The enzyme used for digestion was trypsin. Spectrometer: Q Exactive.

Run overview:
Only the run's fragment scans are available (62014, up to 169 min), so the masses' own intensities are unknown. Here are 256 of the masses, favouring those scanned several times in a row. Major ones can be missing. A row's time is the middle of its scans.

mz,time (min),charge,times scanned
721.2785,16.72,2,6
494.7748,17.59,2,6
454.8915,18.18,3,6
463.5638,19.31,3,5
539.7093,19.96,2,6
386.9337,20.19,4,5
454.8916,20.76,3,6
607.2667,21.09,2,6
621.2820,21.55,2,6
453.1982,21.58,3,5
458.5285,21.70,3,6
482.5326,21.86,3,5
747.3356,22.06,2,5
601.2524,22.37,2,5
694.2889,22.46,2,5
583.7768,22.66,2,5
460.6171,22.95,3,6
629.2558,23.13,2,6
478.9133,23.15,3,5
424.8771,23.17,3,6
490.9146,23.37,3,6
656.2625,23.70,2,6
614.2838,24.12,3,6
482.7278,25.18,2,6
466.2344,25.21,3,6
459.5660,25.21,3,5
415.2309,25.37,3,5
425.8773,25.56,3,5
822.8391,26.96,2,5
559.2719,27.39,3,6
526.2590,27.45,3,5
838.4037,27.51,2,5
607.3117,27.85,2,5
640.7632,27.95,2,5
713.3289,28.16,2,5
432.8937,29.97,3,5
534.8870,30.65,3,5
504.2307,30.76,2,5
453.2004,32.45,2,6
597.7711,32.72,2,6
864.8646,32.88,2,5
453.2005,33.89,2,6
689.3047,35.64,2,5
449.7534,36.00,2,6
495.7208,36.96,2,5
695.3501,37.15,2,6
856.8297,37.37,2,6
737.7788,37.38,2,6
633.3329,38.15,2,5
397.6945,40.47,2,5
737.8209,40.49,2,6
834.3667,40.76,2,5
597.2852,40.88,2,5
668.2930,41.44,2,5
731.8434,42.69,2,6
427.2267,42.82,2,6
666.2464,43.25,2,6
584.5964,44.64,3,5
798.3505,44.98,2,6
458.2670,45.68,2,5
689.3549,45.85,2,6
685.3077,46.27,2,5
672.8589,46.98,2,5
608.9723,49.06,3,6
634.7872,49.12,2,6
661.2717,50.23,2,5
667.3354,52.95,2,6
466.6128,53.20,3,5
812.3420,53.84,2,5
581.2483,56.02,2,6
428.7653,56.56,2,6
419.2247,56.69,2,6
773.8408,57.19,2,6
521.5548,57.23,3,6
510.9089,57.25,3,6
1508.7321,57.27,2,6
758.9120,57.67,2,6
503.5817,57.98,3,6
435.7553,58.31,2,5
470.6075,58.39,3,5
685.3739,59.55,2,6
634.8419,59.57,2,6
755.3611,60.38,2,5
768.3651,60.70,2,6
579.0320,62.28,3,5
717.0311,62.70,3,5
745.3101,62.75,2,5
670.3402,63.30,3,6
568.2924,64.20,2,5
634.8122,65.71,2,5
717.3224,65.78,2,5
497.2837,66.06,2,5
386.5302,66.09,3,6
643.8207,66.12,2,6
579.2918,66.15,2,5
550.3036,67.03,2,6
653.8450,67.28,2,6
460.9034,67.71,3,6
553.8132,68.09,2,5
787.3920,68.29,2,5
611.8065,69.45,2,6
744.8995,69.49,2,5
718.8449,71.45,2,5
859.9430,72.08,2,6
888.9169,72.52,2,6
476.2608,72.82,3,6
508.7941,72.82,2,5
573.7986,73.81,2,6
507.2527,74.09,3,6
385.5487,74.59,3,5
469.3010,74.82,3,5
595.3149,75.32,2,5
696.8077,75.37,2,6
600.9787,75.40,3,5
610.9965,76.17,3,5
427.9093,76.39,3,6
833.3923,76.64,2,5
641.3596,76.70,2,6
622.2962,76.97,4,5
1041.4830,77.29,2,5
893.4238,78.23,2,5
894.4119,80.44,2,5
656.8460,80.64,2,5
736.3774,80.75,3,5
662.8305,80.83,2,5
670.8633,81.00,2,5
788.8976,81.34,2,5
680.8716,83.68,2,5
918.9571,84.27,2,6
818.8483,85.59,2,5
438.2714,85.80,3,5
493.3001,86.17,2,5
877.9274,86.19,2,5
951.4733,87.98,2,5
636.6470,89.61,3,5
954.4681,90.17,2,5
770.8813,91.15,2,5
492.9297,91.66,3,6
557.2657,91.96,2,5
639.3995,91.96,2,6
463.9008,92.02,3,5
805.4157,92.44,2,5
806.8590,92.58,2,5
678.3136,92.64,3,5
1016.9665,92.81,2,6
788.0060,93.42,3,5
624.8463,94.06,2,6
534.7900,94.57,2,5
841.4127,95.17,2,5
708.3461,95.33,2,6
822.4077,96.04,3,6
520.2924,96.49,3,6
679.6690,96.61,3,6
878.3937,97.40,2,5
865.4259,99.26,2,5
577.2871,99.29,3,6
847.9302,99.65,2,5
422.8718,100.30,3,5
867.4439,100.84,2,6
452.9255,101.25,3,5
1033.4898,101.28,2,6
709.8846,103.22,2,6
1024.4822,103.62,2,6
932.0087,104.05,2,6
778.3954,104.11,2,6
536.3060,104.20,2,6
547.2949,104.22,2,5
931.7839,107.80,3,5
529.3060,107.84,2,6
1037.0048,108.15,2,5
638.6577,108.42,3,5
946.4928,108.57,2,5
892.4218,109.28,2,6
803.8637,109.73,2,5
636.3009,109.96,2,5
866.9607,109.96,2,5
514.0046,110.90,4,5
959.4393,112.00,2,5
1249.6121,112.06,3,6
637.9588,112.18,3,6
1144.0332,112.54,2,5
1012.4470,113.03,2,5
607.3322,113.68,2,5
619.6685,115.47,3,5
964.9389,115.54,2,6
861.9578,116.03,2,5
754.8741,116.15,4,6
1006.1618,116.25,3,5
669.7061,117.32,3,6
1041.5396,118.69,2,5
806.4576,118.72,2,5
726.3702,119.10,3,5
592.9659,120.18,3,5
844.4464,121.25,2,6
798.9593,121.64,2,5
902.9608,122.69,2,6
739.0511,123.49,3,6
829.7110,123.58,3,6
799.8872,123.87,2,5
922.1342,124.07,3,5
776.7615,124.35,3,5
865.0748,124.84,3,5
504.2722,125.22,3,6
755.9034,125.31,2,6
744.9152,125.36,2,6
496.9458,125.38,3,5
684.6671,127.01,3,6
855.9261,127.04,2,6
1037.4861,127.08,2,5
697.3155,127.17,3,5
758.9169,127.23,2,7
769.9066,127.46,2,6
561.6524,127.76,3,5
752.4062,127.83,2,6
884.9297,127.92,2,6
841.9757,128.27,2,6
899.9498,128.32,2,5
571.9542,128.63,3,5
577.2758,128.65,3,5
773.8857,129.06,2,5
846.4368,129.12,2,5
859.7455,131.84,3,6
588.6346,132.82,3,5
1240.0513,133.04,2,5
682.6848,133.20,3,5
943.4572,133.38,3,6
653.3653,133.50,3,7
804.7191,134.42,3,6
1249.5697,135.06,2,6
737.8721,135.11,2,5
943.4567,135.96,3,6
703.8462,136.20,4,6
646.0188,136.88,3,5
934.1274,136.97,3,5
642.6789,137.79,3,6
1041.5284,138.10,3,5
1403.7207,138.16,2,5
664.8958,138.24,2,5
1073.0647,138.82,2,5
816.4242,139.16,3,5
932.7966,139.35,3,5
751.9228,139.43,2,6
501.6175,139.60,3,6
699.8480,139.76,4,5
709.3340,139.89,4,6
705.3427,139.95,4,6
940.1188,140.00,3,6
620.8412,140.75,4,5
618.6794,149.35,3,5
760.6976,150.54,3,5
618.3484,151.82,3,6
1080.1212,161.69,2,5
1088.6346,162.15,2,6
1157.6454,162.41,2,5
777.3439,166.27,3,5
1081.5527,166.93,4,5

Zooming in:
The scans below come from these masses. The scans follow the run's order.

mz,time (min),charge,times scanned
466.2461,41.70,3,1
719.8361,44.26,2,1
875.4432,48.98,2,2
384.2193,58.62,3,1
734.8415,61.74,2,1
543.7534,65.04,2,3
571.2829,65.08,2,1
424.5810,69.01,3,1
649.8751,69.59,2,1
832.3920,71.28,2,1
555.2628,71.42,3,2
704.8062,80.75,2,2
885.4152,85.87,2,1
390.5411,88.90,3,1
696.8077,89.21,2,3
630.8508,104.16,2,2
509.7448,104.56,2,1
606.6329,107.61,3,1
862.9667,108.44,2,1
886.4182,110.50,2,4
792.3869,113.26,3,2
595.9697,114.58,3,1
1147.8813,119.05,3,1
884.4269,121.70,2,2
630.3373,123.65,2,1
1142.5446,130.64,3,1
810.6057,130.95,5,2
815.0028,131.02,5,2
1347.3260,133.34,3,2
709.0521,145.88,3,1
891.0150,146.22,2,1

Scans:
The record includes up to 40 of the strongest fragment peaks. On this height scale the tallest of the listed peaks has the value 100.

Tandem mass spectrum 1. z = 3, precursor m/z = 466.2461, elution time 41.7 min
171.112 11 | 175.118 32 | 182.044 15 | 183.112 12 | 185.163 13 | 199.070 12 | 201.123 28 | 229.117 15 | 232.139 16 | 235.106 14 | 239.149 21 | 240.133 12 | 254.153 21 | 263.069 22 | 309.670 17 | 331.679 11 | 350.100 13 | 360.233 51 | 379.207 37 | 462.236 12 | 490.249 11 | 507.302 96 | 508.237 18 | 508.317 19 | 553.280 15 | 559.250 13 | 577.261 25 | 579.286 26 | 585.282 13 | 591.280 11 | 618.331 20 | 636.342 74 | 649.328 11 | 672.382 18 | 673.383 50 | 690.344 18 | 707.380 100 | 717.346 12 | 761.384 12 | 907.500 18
Interpreted peaks: 707.380 [y6], 507.302 [y4], 636.342 [y5], 360.233 [y3], 201.123 [internal-SL], 577.261 [b5], 263.069 [internal-DM(+15.99)], 254.153 [y4^2], 618.331 [y5-18], 907.500 [y8], 690.344 [b6], 309.670 [y5-18^2], 553.280 [y10-64^2], 585.282 [y10^2], 559.250 [b5-18], 350.100 [internal-DM(+15.99)S], 761.384 [b7], 183.112 [internal-SL-18], 649.328 [y11^2]
Possible peptides:
1) VKDM(+15.99)SLAEFGRK - confident, 99%

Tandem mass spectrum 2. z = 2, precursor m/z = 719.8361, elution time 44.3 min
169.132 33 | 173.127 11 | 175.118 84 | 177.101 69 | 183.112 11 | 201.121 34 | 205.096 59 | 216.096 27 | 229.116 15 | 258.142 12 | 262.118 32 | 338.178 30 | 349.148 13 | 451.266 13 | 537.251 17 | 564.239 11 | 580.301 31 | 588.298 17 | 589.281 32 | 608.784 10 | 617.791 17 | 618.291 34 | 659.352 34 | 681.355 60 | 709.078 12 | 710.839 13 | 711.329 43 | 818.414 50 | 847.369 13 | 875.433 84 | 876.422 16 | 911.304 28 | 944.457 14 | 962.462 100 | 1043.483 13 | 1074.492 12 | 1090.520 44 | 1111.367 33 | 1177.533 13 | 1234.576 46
Interpreted peaks: 962.462 [y8], 175.118 [y1], 875.433 [y7], 177.101 [a2], 681.355 [y5], 205.096 [b2], 818.414 [y6], 1234.576 [y11], 1090.520 [y9], 711.329 [p-17^2], 262.118 [b3], 589.281 [y10^2], 580.301 [y4], 338.178 [y2], 216.096 [internal-SQ], 537.251 [y9-17^2], 617.791 [y11^2], 944.457 [y8-18], 349.148 [b4], 451.266 [y3], 710.839 [p-18^2], 564.239 [b6], 608.784 [y11-18^2]
Possible peptides:
1) GFGSQSGHTEIYR - confident, 99%

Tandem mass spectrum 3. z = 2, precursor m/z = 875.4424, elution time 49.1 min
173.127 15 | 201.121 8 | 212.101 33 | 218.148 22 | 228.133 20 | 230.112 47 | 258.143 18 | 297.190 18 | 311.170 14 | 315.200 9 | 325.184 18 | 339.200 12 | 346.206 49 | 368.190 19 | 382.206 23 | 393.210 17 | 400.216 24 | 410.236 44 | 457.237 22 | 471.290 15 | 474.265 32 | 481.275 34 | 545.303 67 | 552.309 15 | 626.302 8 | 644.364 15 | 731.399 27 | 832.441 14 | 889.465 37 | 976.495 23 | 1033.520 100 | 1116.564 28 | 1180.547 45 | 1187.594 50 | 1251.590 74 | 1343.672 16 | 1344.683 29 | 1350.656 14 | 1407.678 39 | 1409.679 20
Interpreted peaks: 1033.520 [y12], 1251.590 [y14], 545.303 [y6], 1187.594 [y14-64], 346.206 [y4], 230.112 [b3], 1180.547 [y13], 1407.678 [y16], 889.465 [y10], 481.275 [b6-18], 212.101 [b3-18], 474.265 [y5], 731.399 [y8], 400.216 [b5], 382.206 [b5-18], 976.495 [y11], 218.148 [y2], 457.237 [y5-17], 228.133 [internal-GVA], 325.184 [b4-18], 258.143 [internal-SIG], 644.364 [y7], 552.309 [b7-18], 832.441 [y9], 1350.656 [y15], 626.302 [y14^2], 201.121 [y2-17]
Possible peptides:
1) AASIGVAM(+15.99)GSGTSVAQGAAK - confident, 99%

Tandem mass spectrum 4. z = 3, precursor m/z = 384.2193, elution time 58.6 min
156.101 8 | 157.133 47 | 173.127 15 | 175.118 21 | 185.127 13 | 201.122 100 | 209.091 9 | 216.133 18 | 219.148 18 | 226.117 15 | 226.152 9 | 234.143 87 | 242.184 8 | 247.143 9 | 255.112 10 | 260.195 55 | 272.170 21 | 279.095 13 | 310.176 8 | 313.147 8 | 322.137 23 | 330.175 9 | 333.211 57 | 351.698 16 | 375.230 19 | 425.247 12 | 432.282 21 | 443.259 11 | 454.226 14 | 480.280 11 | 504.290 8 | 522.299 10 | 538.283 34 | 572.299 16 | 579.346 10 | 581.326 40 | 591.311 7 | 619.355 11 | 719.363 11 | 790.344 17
Interpreted peaks: 234.143 [y2], 333.211 [y3], 432.282 [y4], 216.133 [y2-18], 572.299 [b5], 425.247 [b4-18], 719.363 [b6], 443.259 [b4], 579.346 [y5], 330.175 [b3], 313.147 [b3-17]
Possible peptides:
1) SNKLEFVVSK - confident, 99%

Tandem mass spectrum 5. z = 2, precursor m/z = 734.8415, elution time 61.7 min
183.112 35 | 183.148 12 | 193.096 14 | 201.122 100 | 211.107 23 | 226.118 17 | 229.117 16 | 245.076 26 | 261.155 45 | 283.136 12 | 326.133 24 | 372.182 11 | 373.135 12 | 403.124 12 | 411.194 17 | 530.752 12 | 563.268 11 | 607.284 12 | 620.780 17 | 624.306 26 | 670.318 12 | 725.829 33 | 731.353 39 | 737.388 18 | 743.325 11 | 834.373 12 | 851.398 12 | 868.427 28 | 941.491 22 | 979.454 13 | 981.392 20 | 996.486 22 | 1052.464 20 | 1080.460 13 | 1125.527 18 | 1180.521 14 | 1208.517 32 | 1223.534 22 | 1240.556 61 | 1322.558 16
Interpreted peaks: none
Possible peptides: unassigned

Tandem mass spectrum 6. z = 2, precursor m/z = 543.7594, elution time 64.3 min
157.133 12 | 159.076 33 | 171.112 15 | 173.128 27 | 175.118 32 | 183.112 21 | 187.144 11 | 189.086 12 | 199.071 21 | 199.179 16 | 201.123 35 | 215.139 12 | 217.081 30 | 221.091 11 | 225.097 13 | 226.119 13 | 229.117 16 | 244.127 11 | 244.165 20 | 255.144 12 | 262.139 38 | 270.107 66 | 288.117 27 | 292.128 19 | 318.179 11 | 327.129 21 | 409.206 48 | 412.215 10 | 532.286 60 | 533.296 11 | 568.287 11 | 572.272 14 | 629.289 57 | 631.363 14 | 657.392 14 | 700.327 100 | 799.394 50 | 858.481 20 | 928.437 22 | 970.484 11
Interpreted peaks: 700.327 [y6], 270.107 [b3-18], 629.289 [y5], 799.394 [y7], 409.206 [y3], 262.139 [y2], 201.123 [internal-EV-28], 159.076 [b2], 217.081 [internal-SE], 288.117 [b3], 928.437 [y8], 199.071 [internal-SE-18], 292.128 [internal-AGY], 229.117 [internal-EV], 171.112 [internal-VA], 572.272 [y4], 189.086 [internal-SE-28], 244.127 [y2-18], 221.091 [internal-GY]
Possible peptides:
1) ASEVAGYFDK - confident, 99%

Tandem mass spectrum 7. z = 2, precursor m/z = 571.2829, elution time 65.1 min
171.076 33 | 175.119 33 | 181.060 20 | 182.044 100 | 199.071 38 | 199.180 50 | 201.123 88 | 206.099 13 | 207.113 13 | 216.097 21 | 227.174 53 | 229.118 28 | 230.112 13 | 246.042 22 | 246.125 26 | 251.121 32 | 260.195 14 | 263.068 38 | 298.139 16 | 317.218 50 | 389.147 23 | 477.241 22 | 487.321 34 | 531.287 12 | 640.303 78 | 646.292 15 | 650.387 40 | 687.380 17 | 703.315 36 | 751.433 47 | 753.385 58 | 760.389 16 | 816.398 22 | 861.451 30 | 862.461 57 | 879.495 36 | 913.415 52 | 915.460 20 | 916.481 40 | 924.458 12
Interpreted peaks: 862.461 [y8-17], 317.218 [y3], 751.433 [y7], 650.387 [y6], 263.068 [b2], 199.071 [b2-64], 879.495 [y8], 487.321 [y5], 260.195 [y2]
Possible peptides:
1) DM(+15.99)QTYGIGLK - confident, 99%

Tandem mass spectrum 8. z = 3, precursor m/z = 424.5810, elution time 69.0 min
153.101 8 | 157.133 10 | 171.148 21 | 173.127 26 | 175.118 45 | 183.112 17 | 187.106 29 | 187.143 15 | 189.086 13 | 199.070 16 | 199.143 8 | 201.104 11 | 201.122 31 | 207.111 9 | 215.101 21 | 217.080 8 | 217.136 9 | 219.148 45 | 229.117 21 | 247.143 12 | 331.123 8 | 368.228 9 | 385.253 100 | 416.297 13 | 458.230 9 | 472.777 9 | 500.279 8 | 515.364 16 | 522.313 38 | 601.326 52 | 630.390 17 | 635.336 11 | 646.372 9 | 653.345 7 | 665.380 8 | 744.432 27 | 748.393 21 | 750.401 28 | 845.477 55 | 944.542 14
Interpreted peaks: 845.477 [y7], 175.118 [y1], 522.313 [y9^2], 201.122 [a2], 744.432 [y6], 229.117 [b2], 630.390 [y5], 515.364 [y4], 944.542 [y8], 416.297 [y3], 472.777 [y8^2], 331.123 [internal-TND]
Possible peptides:
1) LDVVTNDVLKR - confident, 99%

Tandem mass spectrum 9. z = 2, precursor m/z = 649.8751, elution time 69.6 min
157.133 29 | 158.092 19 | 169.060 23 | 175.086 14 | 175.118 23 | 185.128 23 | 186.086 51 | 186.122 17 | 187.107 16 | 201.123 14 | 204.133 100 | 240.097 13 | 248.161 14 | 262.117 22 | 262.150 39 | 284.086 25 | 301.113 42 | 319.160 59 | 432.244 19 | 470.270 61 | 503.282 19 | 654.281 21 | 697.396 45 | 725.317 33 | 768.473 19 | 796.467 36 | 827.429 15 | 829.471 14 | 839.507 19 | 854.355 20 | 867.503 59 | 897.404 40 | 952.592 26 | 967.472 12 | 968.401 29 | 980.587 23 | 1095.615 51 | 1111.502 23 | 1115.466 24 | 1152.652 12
Interpreted peaks: 204.133 [y2], 470.270 [b4], 867.503 [b9], 319.160 [y3], 1095.615 [b11], 697.396 [b7], 796.467 [b8], 157.133 [internal-AI-28], 952.592 [a10], 980.587 [b10], 185.128 [internal-AI], 503.282 [y5], 839.507 [a9], 768.473 [a8], 432.244 [y4], 186.122 [y2-18], 187.107 [y2-17], 829.471 [y9]
Possible peptides:
1) RVVDGLGVAIDGK - confident, 99%

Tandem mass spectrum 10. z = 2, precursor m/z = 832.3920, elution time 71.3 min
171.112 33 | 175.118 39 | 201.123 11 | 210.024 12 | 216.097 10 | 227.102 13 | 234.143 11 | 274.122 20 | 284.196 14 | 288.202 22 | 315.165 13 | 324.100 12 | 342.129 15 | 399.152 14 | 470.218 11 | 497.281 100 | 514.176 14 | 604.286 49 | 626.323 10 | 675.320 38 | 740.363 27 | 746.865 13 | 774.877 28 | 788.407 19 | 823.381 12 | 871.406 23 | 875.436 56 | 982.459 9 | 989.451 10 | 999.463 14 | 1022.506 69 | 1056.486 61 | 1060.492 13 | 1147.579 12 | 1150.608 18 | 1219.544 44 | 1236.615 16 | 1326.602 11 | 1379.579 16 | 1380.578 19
Interpreted peaks: 1022.506 [y9], 875.436 [y8], 604.286 [y5], 175.118 [y1], 675.320 [y6], 774.877 [y14^2], 788.407 [y7], 1150.608 [y10], 342.129 [internal-PED], 399.152 [b4], 514.176 [b5], 1060.492 [b10], 823.381 [p-18^2], 989.451 [b9]
Possible peptides:
1) DGPEDKFSLAPC(+57.02)ATR - confident, 99%

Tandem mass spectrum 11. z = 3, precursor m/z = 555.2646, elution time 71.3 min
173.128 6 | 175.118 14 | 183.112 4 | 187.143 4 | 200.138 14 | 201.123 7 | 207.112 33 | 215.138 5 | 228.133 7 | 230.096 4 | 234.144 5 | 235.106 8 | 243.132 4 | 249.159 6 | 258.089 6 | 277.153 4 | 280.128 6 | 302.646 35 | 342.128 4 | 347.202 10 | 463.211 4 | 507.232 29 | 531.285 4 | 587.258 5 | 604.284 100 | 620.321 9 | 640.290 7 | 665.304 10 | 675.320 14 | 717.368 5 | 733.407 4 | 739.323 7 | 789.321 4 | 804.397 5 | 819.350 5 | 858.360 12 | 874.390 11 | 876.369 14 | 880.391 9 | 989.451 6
The same neutral mass as scan 10, in a different charge state and at about the same time. The peaks in common include that scan's b9, y1, y5 and y6.
Interpreted peaks: 604.284 [y5], 302.646 [y5^2], 207.112 [internal-FS-28], 507.232 [y4], 675.320 [y6], 175.118 [y1], 876.369 [b8], 858.360 [b8-18], 347.202 [y3], 235.106 [internal-FS], 201.123 [internal-SL], 258.089 [internal-PC(+57.02)], 173.128 [internal-SL-28], 989.451 [b9], 587.258 [y5-17], 342.128 [internal-PED], 183.112 [internal-SL-18], 230.096 [internal-PC(+57.02)-28]
Possible peptides:
1) DGPEDKFSLAPC(+57.02)ATR - fairly confident, 90%

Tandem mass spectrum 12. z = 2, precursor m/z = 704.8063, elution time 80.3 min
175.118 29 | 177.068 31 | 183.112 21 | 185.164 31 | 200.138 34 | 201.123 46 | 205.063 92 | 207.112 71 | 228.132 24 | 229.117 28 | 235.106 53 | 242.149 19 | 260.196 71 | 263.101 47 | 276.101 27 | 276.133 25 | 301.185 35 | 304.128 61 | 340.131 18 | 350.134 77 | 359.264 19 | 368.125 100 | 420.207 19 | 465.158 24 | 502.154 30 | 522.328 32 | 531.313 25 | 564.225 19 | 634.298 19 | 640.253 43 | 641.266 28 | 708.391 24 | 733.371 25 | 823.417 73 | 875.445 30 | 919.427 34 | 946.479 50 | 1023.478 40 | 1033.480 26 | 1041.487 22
Interpreted peaks: 368.125 [b3], 205.063 [b2], 350.134 [internal-ADY], 823.417 [y7], 260.196 [y2], 304.128 [b3-64], 1023.478 [y8-18], 522.328 [y4], 177.068 [a2], 708.391 [y6], 465.158 [internal-DADY], 1041.487 [y8], 359.264 [y3], 340.131 [a3]
Possible peptides:
1) M(+15.99)GYW(+31.99)DADYVIK - fairly confident, 90%

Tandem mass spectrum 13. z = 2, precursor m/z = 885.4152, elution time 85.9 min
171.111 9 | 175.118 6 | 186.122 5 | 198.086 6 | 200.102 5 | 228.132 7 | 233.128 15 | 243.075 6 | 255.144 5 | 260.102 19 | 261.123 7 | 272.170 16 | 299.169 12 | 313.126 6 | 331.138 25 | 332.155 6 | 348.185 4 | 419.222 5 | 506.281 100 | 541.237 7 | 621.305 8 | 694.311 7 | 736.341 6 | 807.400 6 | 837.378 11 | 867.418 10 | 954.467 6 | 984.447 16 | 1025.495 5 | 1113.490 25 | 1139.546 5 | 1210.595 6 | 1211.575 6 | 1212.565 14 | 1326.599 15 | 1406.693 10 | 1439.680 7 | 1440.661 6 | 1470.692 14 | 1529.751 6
Interpreted peaks: 506.281 [y4], 1113.490 [y9], 331.138 [b3], 260.102 [b2], 272.170 [y2], 984.447 [y8], 1326.599 [y11], 1212.565 [y10], 299.169 [internal-ALN], 837.378 [y7], 621.305 [y5], 1439.680 [y12], 541.237 [b5-17], 228.132 [internal-LN], 175.118 [y1], 313.126 [b3-18], 255.144 [y2-17]
Possible peptides:
1) GW(+15.99)ALNVEFTDDPHPR - leaning, 75%

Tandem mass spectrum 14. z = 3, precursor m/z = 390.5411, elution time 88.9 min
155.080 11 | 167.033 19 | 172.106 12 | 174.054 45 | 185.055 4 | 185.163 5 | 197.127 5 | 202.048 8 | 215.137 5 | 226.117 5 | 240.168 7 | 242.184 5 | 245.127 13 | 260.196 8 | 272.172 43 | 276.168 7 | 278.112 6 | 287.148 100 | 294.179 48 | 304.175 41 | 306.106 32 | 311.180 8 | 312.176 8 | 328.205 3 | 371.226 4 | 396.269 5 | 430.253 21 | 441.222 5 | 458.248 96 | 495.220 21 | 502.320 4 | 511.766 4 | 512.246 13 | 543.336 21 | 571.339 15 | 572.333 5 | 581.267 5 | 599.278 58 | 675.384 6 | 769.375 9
Interpreted peaks: 287.148 [b2-17], 458.248 [b4], 599.278 [y4], 294.179 [y2], 304.175 [b2], 306.106 [internal-SW(+31.99)], 495.220 [y3-17], 430.253 [a4], 512.246 [y3], 155.080 [internal-PG], 769.375 [y6], 311.180 [internal-RPG], 276.168 [y2-18], 278.112 [internal-SW(+31.99)-28], 581.267 [y4-18], 441.222 [b4-17], 511.766 [y8^2]
Possible peptides:
1) FRPGLSW(+31.99)FK - fairly confident, 90%

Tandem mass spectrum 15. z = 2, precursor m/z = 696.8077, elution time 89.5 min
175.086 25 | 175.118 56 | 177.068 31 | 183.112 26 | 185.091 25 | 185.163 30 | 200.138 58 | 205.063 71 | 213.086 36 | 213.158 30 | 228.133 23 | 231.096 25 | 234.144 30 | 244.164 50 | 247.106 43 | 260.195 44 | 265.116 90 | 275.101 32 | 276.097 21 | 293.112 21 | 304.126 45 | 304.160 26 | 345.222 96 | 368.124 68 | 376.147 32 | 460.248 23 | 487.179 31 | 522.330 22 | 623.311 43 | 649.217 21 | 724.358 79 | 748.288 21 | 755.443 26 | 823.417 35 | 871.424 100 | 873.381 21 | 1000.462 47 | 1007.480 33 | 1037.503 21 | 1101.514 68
Compared with scan 12, this peptide measures about 16.00 Da lighter. Recurring here: that scan's b2, b3, y2, y4 and y7.
Interpreted peaks: 205.063 [b2], 368.124 [b3], 304.126 [b3-64], 260.195 [y2], 823.417 [y7], 1007.480 [y8-18], 177.068 [a2], 522.330 [y4]
Possible peptides:
1) M(+15.99)GYW(+15.99)DADYVIK - fairly confident, 90%

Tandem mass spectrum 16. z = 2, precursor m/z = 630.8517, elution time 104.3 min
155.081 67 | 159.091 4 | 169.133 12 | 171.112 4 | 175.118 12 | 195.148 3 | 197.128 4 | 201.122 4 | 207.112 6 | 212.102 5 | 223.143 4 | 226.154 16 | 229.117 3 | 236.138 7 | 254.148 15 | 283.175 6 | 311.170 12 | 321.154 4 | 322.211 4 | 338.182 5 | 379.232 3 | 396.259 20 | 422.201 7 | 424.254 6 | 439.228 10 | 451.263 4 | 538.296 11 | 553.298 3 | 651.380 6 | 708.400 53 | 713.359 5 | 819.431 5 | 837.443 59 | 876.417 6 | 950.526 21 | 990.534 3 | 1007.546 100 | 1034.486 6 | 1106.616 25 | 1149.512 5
Interpreted peaks: 1007.546 [y9], 155.081 [b2], 837.443 [y7], 708.400 [y6], 1106.616 [y10], 950.526 [y8], 396.259 [a5], 226.154 [a3], 254.148 [b3], 311.170 [b4], 175.118 [y1], 169.133 [internal-PV-28], 538.296 [y4], 439.228 [y3], 236.138 [b3-18], 422.201 [y3-17], 424.254 [b5], 283.175 [a4], 651.380 [y5], 338.182 [y2], 819.431 [y7-18], 171.112 [internal-GL], 197.128 [internal-PV], 321.154 [y2-17], 201.122 [internal-VT], 553.298 [b6]
Possible peptides:
1) GPVGLEGLVTYR - confident, 99%

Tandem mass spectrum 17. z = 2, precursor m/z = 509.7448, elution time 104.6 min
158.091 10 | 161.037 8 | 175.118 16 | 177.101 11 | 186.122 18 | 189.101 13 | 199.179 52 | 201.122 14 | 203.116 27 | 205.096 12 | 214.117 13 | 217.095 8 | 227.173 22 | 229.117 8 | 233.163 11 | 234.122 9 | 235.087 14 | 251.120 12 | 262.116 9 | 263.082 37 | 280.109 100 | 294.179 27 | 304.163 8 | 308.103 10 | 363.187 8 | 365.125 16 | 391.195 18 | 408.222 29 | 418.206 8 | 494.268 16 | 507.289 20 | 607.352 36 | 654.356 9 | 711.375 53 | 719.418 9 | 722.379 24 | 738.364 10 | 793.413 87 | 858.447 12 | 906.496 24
Interpreted peaks: 280.109 [a2], 711.375 [y6], 408.222 [y3], 294.179 [y2], 507.289 [y4], 391.195 [y3-17], 365.125 [b3], 858.447 [y7], 308.103 [b2], 654.356 [y5], 418.206 [internal-GFVN], 304.163 [internal-GFV]
Possible peptides:
1) C(+57.02)FGFVNFK - confident, 99%

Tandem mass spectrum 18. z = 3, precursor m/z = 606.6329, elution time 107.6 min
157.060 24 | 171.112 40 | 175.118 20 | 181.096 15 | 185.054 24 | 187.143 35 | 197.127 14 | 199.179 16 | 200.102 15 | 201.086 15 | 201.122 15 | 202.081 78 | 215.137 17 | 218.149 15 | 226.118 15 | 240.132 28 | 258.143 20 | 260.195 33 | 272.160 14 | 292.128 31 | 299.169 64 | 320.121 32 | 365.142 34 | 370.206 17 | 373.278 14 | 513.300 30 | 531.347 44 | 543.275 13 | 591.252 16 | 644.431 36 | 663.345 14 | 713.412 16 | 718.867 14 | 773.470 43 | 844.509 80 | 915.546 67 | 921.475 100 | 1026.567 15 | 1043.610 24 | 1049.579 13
Interpreted peaks: 921.475 [y7], 202.081 [b2], 365.142 [b3], 185.054 [b2-17], 591.252 [internal-PFQW(+31.99)], 218.149 [y2], 201.122 [y2-17], 663.345 [y10^2], 718.867 [y11-17^2], 1049.579 [y8]
Possible peptides:
1) SNYQFEKPFQW(+31.99)LAK - doubtful, 35%

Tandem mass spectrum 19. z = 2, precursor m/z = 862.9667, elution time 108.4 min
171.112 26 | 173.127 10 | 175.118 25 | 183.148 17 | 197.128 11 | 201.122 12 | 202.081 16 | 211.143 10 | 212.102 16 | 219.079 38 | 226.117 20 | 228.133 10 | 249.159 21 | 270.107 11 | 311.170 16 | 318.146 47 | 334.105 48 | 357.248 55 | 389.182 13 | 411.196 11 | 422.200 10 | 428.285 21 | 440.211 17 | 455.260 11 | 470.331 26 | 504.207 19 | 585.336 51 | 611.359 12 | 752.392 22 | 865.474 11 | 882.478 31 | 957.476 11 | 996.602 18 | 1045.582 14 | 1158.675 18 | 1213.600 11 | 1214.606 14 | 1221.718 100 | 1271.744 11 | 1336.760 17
Interpreted peaks: 1221.718 [y11], 357.248 [y3], 334.105 [internal-M(+15.99)AD], 318.146 [b3], 171.112 [b2], 470.331 [y4], 504.207 [b5], 996.602 [y9], 440.211 [b5-64], 389.182 [b4], 611.359 [y11^2], 411.196 [internal-PQGQ]
Possible peptides:
1) GLM(+15.99)ADPQGQIIDLPIK - fairly confident, 90%

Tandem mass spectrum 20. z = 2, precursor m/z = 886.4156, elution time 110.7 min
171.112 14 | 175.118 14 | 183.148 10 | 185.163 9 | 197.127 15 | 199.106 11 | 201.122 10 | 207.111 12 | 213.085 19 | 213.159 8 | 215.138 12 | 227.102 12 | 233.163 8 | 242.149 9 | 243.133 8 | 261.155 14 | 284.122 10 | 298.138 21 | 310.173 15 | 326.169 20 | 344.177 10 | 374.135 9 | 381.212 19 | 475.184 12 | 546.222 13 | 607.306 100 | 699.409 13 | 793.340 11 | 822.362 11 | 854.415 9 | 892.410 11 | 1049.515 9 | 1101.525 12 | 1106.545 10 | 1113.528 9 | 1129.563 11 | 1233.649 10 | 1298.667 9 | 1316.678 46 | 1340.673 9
Interpreted peaks: 607.306 [y5], 298.138 [internal-PEA], 326.169 [internal-VPE], 381.212 [y3], 310.173 [y2], 171.112 [a2], 546.222 [b5], 1101.525 [b10-64], 475.184 [b4], 199.106 [b2], 854.415 [p-64^2], 1113.528 [y9], 374.135 [internal-PM(+15.99)E]
Possible peptides:
1) TPM(+15.99)EALM(+31.99)IMVPEAYK - tentative, 50%
2) TPM(+15.99)EALMIM(+31.99)VPEAYK - doubtful, 35%

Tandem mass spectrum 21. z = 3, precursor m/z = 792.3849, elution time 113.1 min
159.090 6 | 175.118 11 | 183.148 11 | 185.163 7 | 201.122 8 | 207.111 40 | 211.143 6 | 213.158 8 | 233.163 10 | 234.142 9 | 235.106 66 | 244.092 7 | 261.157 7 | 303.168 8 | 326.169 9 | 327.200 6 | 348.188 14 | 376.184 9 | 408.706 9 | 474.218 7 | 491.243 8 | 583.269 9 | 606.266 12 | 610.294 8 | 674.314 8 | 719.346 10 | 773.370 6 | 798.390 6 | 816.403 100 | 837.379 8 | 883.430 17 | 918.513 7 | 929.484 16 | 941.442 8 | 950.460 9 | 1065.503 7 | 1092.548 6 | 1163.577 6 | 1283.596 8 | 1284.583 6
Interpreted peaks: 816.403 [y7], 235.106 [b2], 207.111 [a2], 883.430 [y15^2], 929.484 [y8], 348.188 [b3], 606.266 [y5], 183.148 [internal-IP-28], 233.163 [internal-LF-28], 719.346 [y6], 326.169 [internal-PLD], 583.269 [internal-PLDQE], 234.142 [y2], 408.706 [y7^2], 376.184 [internal-LFD], 674.314 [internal-PTKEM(+15.99)A], 1283.596 [b11], 491.243 [y4], 1065.503 [b9], 474.218 [y4-17], 244.092 [internal-DQ], 261.157 [internal-LF], 1163.577 [y10], 211.143 [internal-IP], 1092.548 [y9], 798.390 [y7-18], 327.200 [internal-PTK]
Possible peptides:
1) YALFDPTKEM(+15.99)AYIPLDQESK - confident, 99%

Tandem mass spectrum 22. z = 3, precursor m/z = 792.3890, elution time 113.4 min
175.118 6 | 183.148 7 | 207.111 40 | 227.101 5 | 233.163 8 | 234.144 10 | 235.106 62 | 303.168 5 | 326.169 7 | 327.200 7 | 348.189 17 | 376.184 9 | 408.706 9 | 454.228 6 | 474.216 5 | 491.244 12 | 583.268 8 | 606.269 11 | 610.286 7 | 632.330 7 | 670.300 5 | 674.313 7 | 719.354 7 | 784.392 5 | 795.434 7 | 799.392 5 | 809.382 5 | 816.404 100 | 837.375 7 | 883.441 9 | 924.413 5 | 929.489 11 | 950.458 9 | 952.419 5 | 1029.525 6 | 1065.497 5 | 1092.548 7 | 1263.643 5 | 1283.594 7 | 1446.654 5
Same precursor as scan 21 and at about the same time. Recurring here: that scan's y4, y5, y6, y7, y7^2, y8, y9 and y15^2.
Interpreted peaks: 816.404 [y7], 235.106 [b2], 207.111 [a2], 348.189 [b3], 491.244 [y4], 929.489 [y8], 606.269 [y5], 234.144 [y2], 408.706 [y7^2], 376.184 [internal-LFD], 883.441 [y15^2], 583.268 [internal-PLDQE], 719.354 [y6], 327.200 [internal-PTK], 1283.594 [b11], 326.169 [internal-PLD], 610.286 [b5], 1092.548 [y9], 674.313 [internal-PTKEM(+15.99)A], 454.228 [internal-PLDQ], 474.216 [y4-17], 670.300 [internal-PLDQES], 1446.654 [b12]
Possible peptides:
1) YALFDPTKEM(+15.99)AYIPLDQESK - confident, 99%

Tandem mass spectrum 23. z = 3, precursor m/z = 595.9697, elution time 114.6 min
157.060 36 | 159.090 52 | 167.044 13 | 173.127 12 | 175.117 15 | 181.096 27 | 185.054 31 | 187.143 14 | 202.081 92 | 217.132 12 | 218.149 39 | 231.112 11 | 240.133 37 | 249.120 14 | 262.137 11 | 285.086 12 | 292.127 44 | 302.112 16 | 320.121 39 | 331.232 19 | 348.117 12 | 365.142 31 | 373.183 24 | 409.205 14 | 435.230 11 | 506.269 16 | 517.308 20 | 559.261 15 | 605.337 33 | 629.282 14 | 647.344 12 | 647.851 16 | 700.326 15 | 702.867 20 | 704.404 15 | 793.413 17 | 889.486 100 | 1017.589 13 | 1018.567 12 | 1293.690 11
Interpreted peaks: 889.486 [y7], 202.081 [b2], 159.090 [W immonium], 292.127 [internal-YQ], 218.149 [y2], 365.142 [b3], 185.054 [b2-17], 373.183 [internal-PFQ], 702.867 [y11-17^2], 517.308 [y4], 331.232 [y3], 647.851 [y10^2+i], 559.261 [internal-PFQW], 1017.589 [y8], 647.344 [y10^2], 348.117 [b3-17], 1293.690 [y10]
Possible peptides:
1) SNYQFEKPFQWLAK - confident, 99%

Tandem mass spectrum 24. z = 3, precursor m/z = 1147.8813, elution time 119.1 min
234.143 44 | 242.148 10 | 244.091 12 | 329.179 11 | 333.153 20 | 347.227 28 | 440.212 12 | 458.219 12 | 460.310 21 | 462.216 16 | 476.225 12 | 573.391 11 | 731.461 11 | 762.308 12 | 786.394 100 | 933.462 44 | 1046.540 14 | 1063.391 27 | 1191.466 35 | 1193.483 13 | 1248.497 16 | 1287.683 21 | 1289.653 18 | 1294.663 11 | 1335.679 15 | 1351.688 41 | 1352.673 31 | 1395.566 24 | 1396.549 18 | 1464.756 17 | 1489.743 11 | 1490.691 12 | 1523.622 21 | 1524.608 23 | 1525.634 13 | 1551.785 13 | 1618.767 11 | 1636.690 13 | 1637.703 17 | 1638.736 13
Interpreted peaks: 234.143 [y2], 1351.688 [y15], 347.227 [y3], 460.310 [y4], 333.153 [internal-QGF], 1464.756 [y16], 1551.785 [y17], 440.212 [b4-18], 458.219 [b4], 573.391 [y5], 1294.663 [y14], 329.179 [b3], 731.461 [y7]
Possible peptides:
1) KEAESC(+57.02)DC(+57.02)LQGFQISHSLGGGTGAGM(+31.99)GTLLISK - doubtful, 35%

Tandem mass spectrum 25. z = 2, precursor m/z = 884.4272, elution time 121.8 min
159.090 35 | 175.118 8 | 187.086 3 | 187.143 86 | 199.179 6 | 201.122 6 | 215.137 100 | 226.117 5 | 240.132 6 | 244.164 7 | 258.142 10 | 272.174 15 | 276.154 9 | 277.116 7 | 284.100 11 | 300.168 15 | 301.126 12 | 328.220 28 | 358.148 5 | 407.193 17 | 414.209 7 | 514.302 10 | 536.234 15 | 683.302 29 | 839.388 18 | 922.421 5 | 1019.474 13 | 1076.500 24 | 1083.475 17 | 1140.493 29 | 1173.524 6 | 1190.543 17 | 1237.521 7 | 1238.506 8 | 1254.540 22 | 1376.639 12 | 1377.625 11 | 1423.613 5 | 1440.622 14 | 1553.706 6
Interpreted peaks: none
Possible peptides: not identified

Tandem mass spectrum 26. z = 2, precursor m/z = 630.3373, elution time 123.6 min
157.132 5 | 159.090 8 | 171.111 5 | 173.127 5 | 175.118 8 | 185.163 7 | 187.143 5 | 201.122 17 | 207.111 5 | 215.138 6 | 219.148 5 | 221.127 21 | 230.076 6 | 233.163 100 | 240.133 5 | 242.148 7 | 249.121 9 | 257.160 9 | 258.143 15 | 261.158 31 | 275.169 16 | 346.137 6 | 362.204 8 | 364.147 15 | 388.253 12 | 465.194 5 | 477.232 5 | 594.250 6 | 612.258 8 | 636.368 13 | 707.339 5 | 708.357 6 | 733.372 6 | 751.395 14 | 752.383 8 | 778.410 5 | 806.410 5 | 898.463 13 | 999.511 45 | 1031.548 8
Interpreted peaks: 233.163 [a2], 999.511 [y8], 261.158 [b2], 221.127 [internal-TF-28], 275.169 [y2], 364.147 [internal-TFD], 258.143 [y2-17], 751.395 [y6], 636.368 [y5], 898.463 [y7], 388.253 [y3], 257.160 [y2-18], 249.121 [internal-TF], 362.204 [b3], 242.148 [internal-IQ], 346.137 [internal-TFD-18], 215.138 [internal-IT], 707.339 [b6-18], 187.143 [internal-IT-28], 465.194 [internal-TFDT], 477.232 [internal-ITFD]
Possible peptides:
1) FITFDTFIQK - fairly confident, 95%

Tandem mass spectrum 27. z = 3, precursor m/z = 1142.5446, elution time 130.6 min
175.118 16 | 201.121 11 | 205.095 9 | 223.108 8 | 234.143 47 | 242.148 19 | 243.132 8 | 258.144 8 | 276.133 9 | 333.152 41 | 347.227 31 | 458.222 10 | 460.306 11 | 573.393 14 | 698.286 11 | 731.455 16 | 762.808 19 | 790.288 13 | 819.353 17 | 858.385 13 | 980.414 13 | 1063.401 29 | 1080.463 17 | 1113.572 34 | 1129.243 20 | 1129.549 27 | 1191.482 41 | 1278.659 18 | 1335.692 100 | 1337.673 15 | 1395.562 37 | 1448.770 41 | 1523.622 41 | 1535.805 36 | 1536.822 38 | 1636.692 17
Interpreted peaks: 1335.692 [y15], 234.143 [y2], 333.152 [internal-QGF], 1448.770 [y16], 1536.822 [y17+i], 1535.805 [y17], 347.227 [y3], 242.148 [internal-LQ], 1278.659 [y14], 731.455 [y7], 573.393 [y5], 980.414 [b17-18^2], 460.306 [y4], 201.121 [internal-IS], 458.222 [b4], 205.095 [internal-GF], 276.133 [internal-FQ], 258.144 [b2]
Possible peptides:
1) KEAESC(+57.02)DC(+57.02)LQGFQISHSLGGGTGAGM(+15.99)GTLLISK - fairly confident, 90%

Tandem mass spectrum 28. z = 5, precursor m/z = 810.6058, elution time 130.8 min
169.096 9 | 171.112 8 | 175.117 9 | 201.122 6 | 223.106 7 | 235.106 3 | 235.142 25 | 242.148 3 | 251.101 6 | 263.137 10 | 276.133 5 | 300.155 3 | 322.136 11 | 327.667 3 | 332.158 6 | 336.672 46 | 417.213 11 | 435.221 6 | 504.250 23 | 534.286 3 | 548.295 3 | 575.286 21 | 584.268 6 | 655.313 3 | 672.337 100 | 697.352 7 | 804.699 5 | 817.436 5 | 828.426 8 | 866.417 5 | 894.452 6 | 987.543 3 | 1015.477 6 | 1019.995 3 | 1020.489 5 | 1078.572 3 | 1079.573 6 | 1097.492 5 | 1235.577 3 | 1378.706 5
Interpreted peaks: 672.337 [y7], 336.672 [y7^2], 235.142 [a2], 504.250 [y5], 575.286 [y6], 322.136 [internal-SYA], 417.213 [y4], 263.137 [b2], 169.096 [internal-PA], 175.117 [y1], 828.426 [y9], 171.112 [internal-GL], 697.352 [b6], 223.106 [internal-SY-28], 251.101 [internal-SY], 332.158 [b3-18], 584.268 [b5], 435.221 [internal-SYAL], 201.122 [internal-LS], 327.667 [y7-18^2], 655.313 [y7-17], 235.106 [internal-YA]
Possible peptides:
1) YVSYALLSGDSSVLEDRC(+57.02)LNGLKETYSSLGVPASGNAR - tentative, 60%

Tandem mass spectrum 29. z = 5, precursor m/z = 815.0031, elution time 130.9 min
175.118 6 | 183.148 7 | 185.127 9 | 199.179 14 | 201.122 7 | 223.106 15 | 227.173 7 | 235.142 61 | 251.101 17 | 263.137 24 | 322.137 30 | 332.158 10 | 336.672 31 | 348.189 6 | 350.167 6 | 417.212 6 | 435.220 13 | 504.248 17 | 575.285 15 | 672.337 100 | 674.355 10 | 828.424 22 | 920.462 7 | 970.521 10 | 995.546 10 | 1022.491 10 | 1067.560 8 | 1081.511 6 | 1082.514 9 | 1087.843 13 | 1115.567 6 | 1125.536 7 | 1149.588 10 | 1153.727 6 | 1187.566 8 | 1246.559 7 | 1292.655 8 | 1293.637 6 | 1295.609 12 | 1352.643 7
Interpreted peaks: 672.337 [y7], 235.142 [a2], 336.672 [y7^2], 322.137 [internal-SYA], 263.137 [b2], 828.424 [y9], 504.248 [y5], 251.101 [internal-SY], 223.106 [internal-SY-28], 575.285 [y6], 199.179 [internal-LL-28], 435.220 [internal-SYAL], 1087.843 [y31^3], 332.158 [b3-18], 185.127 [internal-AL], 201.122 [internal-LS], 1125.536 [y32^3], 227.173 [internal-LL], 175.118 [y1], 350.167 [b3], 348.189 [internal-YAL], 1115.567 [y12]
Possible peptides:
1) YVSYALLSGDSSVLEDRC(+57.02)LNGLKETYSSLGVPASGNAR + a sodium ion in place of a proton (+21.982 Da) (site open) - tentative, 40%

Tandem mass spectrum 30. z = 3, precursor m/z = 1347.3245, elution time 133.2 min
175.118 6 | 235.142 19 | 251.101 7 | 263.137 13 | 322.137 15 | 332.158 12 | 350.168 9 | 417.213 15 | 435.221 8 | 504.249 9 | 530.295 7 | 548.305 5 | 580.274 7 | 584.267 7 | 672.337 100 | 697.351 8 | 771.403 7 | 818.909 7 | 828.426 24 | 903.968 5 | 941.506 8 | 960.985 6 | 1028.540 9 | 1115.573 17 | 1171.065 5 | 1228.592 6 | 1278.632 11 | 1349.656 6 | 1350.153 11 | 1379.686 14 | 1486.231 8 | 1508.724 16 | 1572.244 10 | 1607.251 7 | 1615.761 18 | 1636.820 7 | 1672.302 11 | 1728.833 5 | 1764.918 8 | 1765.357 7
Interpreted peaks: 672.337 [y7], 828.426 [y9], 235.142 [a2], 1615.761 [y31^2], 1115.573 [y12], 1508.724 [y15], 417.213 [y4], 322.137 [internal-SYA], 1379.686 [y14], 263.137 [b2], 332.158 [b3-18], 1350.153 [y25^2+i], 1278.632 [y13], 1672.302 [y32^2], 1572.244 [y30^2], 350.168 [b3], 1028.540 [y11], 504.249 [y5], 435.221 [internal-SYAL], 941.506 [y10], 697.351 [b6], 1486.231 [y28^2], 584.267 [b5], 818.909 [y16^2], 771.403 [y8], 1607.251 [y31-17^2], 1636.820 [y16], 251.101 [internal-SY], 175.118 [y1], 960.985 [y19^2], 1228.592 [y23^2], 1349.656 [y25^2], 1171.065 [y22^2], 1728.833 [y33^2], 903.968 [y18^2]
Possible peptides:
1) YVSYALLSGDSSVLEDRC(+47.98)LNGLKETYSSLGVPASGNAR - fairly confident, 85%

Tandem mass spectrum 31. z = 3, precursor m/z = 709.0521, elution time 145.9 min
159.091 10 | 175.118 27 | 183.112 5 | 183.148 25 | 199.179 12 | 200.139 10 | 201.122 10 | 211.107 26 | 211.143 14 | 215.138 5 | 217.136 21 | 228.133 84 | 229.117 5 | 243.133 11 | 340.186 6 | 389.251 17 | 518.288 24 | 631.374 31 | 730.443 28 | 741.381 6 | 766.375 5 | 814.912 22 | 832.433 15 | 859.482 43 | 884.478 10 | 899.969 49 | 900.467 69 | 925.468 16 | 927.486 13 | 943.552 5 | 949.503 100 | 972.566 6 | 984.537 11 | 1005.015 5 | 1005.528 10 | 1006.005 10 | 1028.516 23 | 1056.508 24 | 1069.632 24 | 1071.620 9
Interpreted peaks: none
Possible peptides: none found

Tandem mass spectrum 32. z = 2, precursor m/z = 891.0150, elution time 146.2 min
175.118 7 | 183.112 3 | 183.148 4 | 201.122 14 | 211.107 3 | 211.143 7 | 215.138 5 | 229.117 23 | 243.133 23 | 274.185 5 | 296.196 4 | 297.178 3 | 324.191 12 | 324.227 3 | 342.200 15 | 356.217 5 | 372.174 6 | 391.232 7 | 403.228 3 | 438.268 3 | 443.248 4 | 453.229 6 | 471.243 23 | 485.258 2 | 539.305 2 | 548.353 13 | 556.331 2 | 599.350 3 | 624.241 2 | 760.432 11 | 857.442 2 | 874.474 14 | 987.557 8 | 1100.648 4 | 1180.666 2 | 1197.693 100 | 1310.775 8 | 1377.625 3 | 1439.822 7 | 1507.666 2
Interpreted peaks: none
Possible peptides: no peptide assigned

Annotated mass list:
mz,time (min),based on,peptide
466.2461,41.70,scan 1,VKDM(+15.99)SLAEFGRK
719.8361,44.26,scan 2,GFGSQSGHTEIYR
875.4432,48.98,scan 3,AASIGVAM(+15.99)GSGTSVAQGAAK
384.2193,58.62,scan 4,SNKLEFVVSK
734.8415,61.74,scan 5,unlabelled
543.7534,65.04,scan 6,ASEVAGYFDK
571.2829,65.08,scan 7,DM(+15.99)QTYGIGLK
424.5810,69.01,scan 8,LDVVTNDVLKR
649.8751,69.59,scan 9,RVVDGLGVAIDGK
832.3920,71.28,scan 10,DGPEDKFSLAPC(+57.02)ATR
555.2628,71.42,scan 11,DGPEDKFSLAPC(+57.02)ATR
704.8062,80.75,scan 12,M(+15.99)GYW(+31.99)DADYVIK
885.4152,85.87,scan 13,GW(+15.99)ALNVEFTDDPHPR (uncertain)
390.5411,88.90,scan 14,FRPGLSW(+31.99)FK
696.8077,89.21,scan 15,M(+15.99)GYW(+15.99)DADYVIK
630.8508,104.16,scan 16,GPVGLEGLVTYR
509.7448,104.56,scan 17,C(+57.02)FGFVNFK
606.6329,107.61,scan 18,SNYQFEKPFQW(+31.99)LAK (only a guess)
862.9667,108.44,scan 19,GLM(+15.99)ADPQGQIIDLPIK
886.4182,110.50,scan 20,TPM(+15.99)EALM(+31.99)IMVPEAYK (site uncertain)
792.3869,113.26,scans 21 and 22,YALFDPTKEM(+15.99)AYIPLDQESK
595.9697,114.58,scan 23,SNYQFEKPFQWLAK
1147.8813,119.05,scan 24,KEAESC(+57.02)DC(+57.02)LQGFQISHSLGGGTGAGM(+31.99)GTLLISK (only a guess)
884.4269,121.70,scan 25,unlabelled
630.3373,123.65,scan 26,FITFDTFIQK
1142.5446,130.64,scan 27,KEAESC(+57.02)DC(+57.02)LQGFQISHSLGGGTGAGM(+15.99)GTLLISK
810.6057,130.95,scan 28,YVSYALLSGDSSVLEDRC(+57.02)LNGLKETYSSLGVPASGNAR (uncertain)
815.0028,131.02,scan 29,YVSYALLSGDSSVLEDRC(+57.02)LNGLKETYSSLGVPASGNAR + a sodium ion in place of a proton (+21.982 Da) (site open) (only a guess)
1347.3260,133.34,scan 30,YVSYALLSGDSSVLEDRC(+47.98)LNGLKETYSSLGVPASGNAR
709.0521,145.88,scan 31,unlabelled
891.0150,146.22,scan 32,unlabelled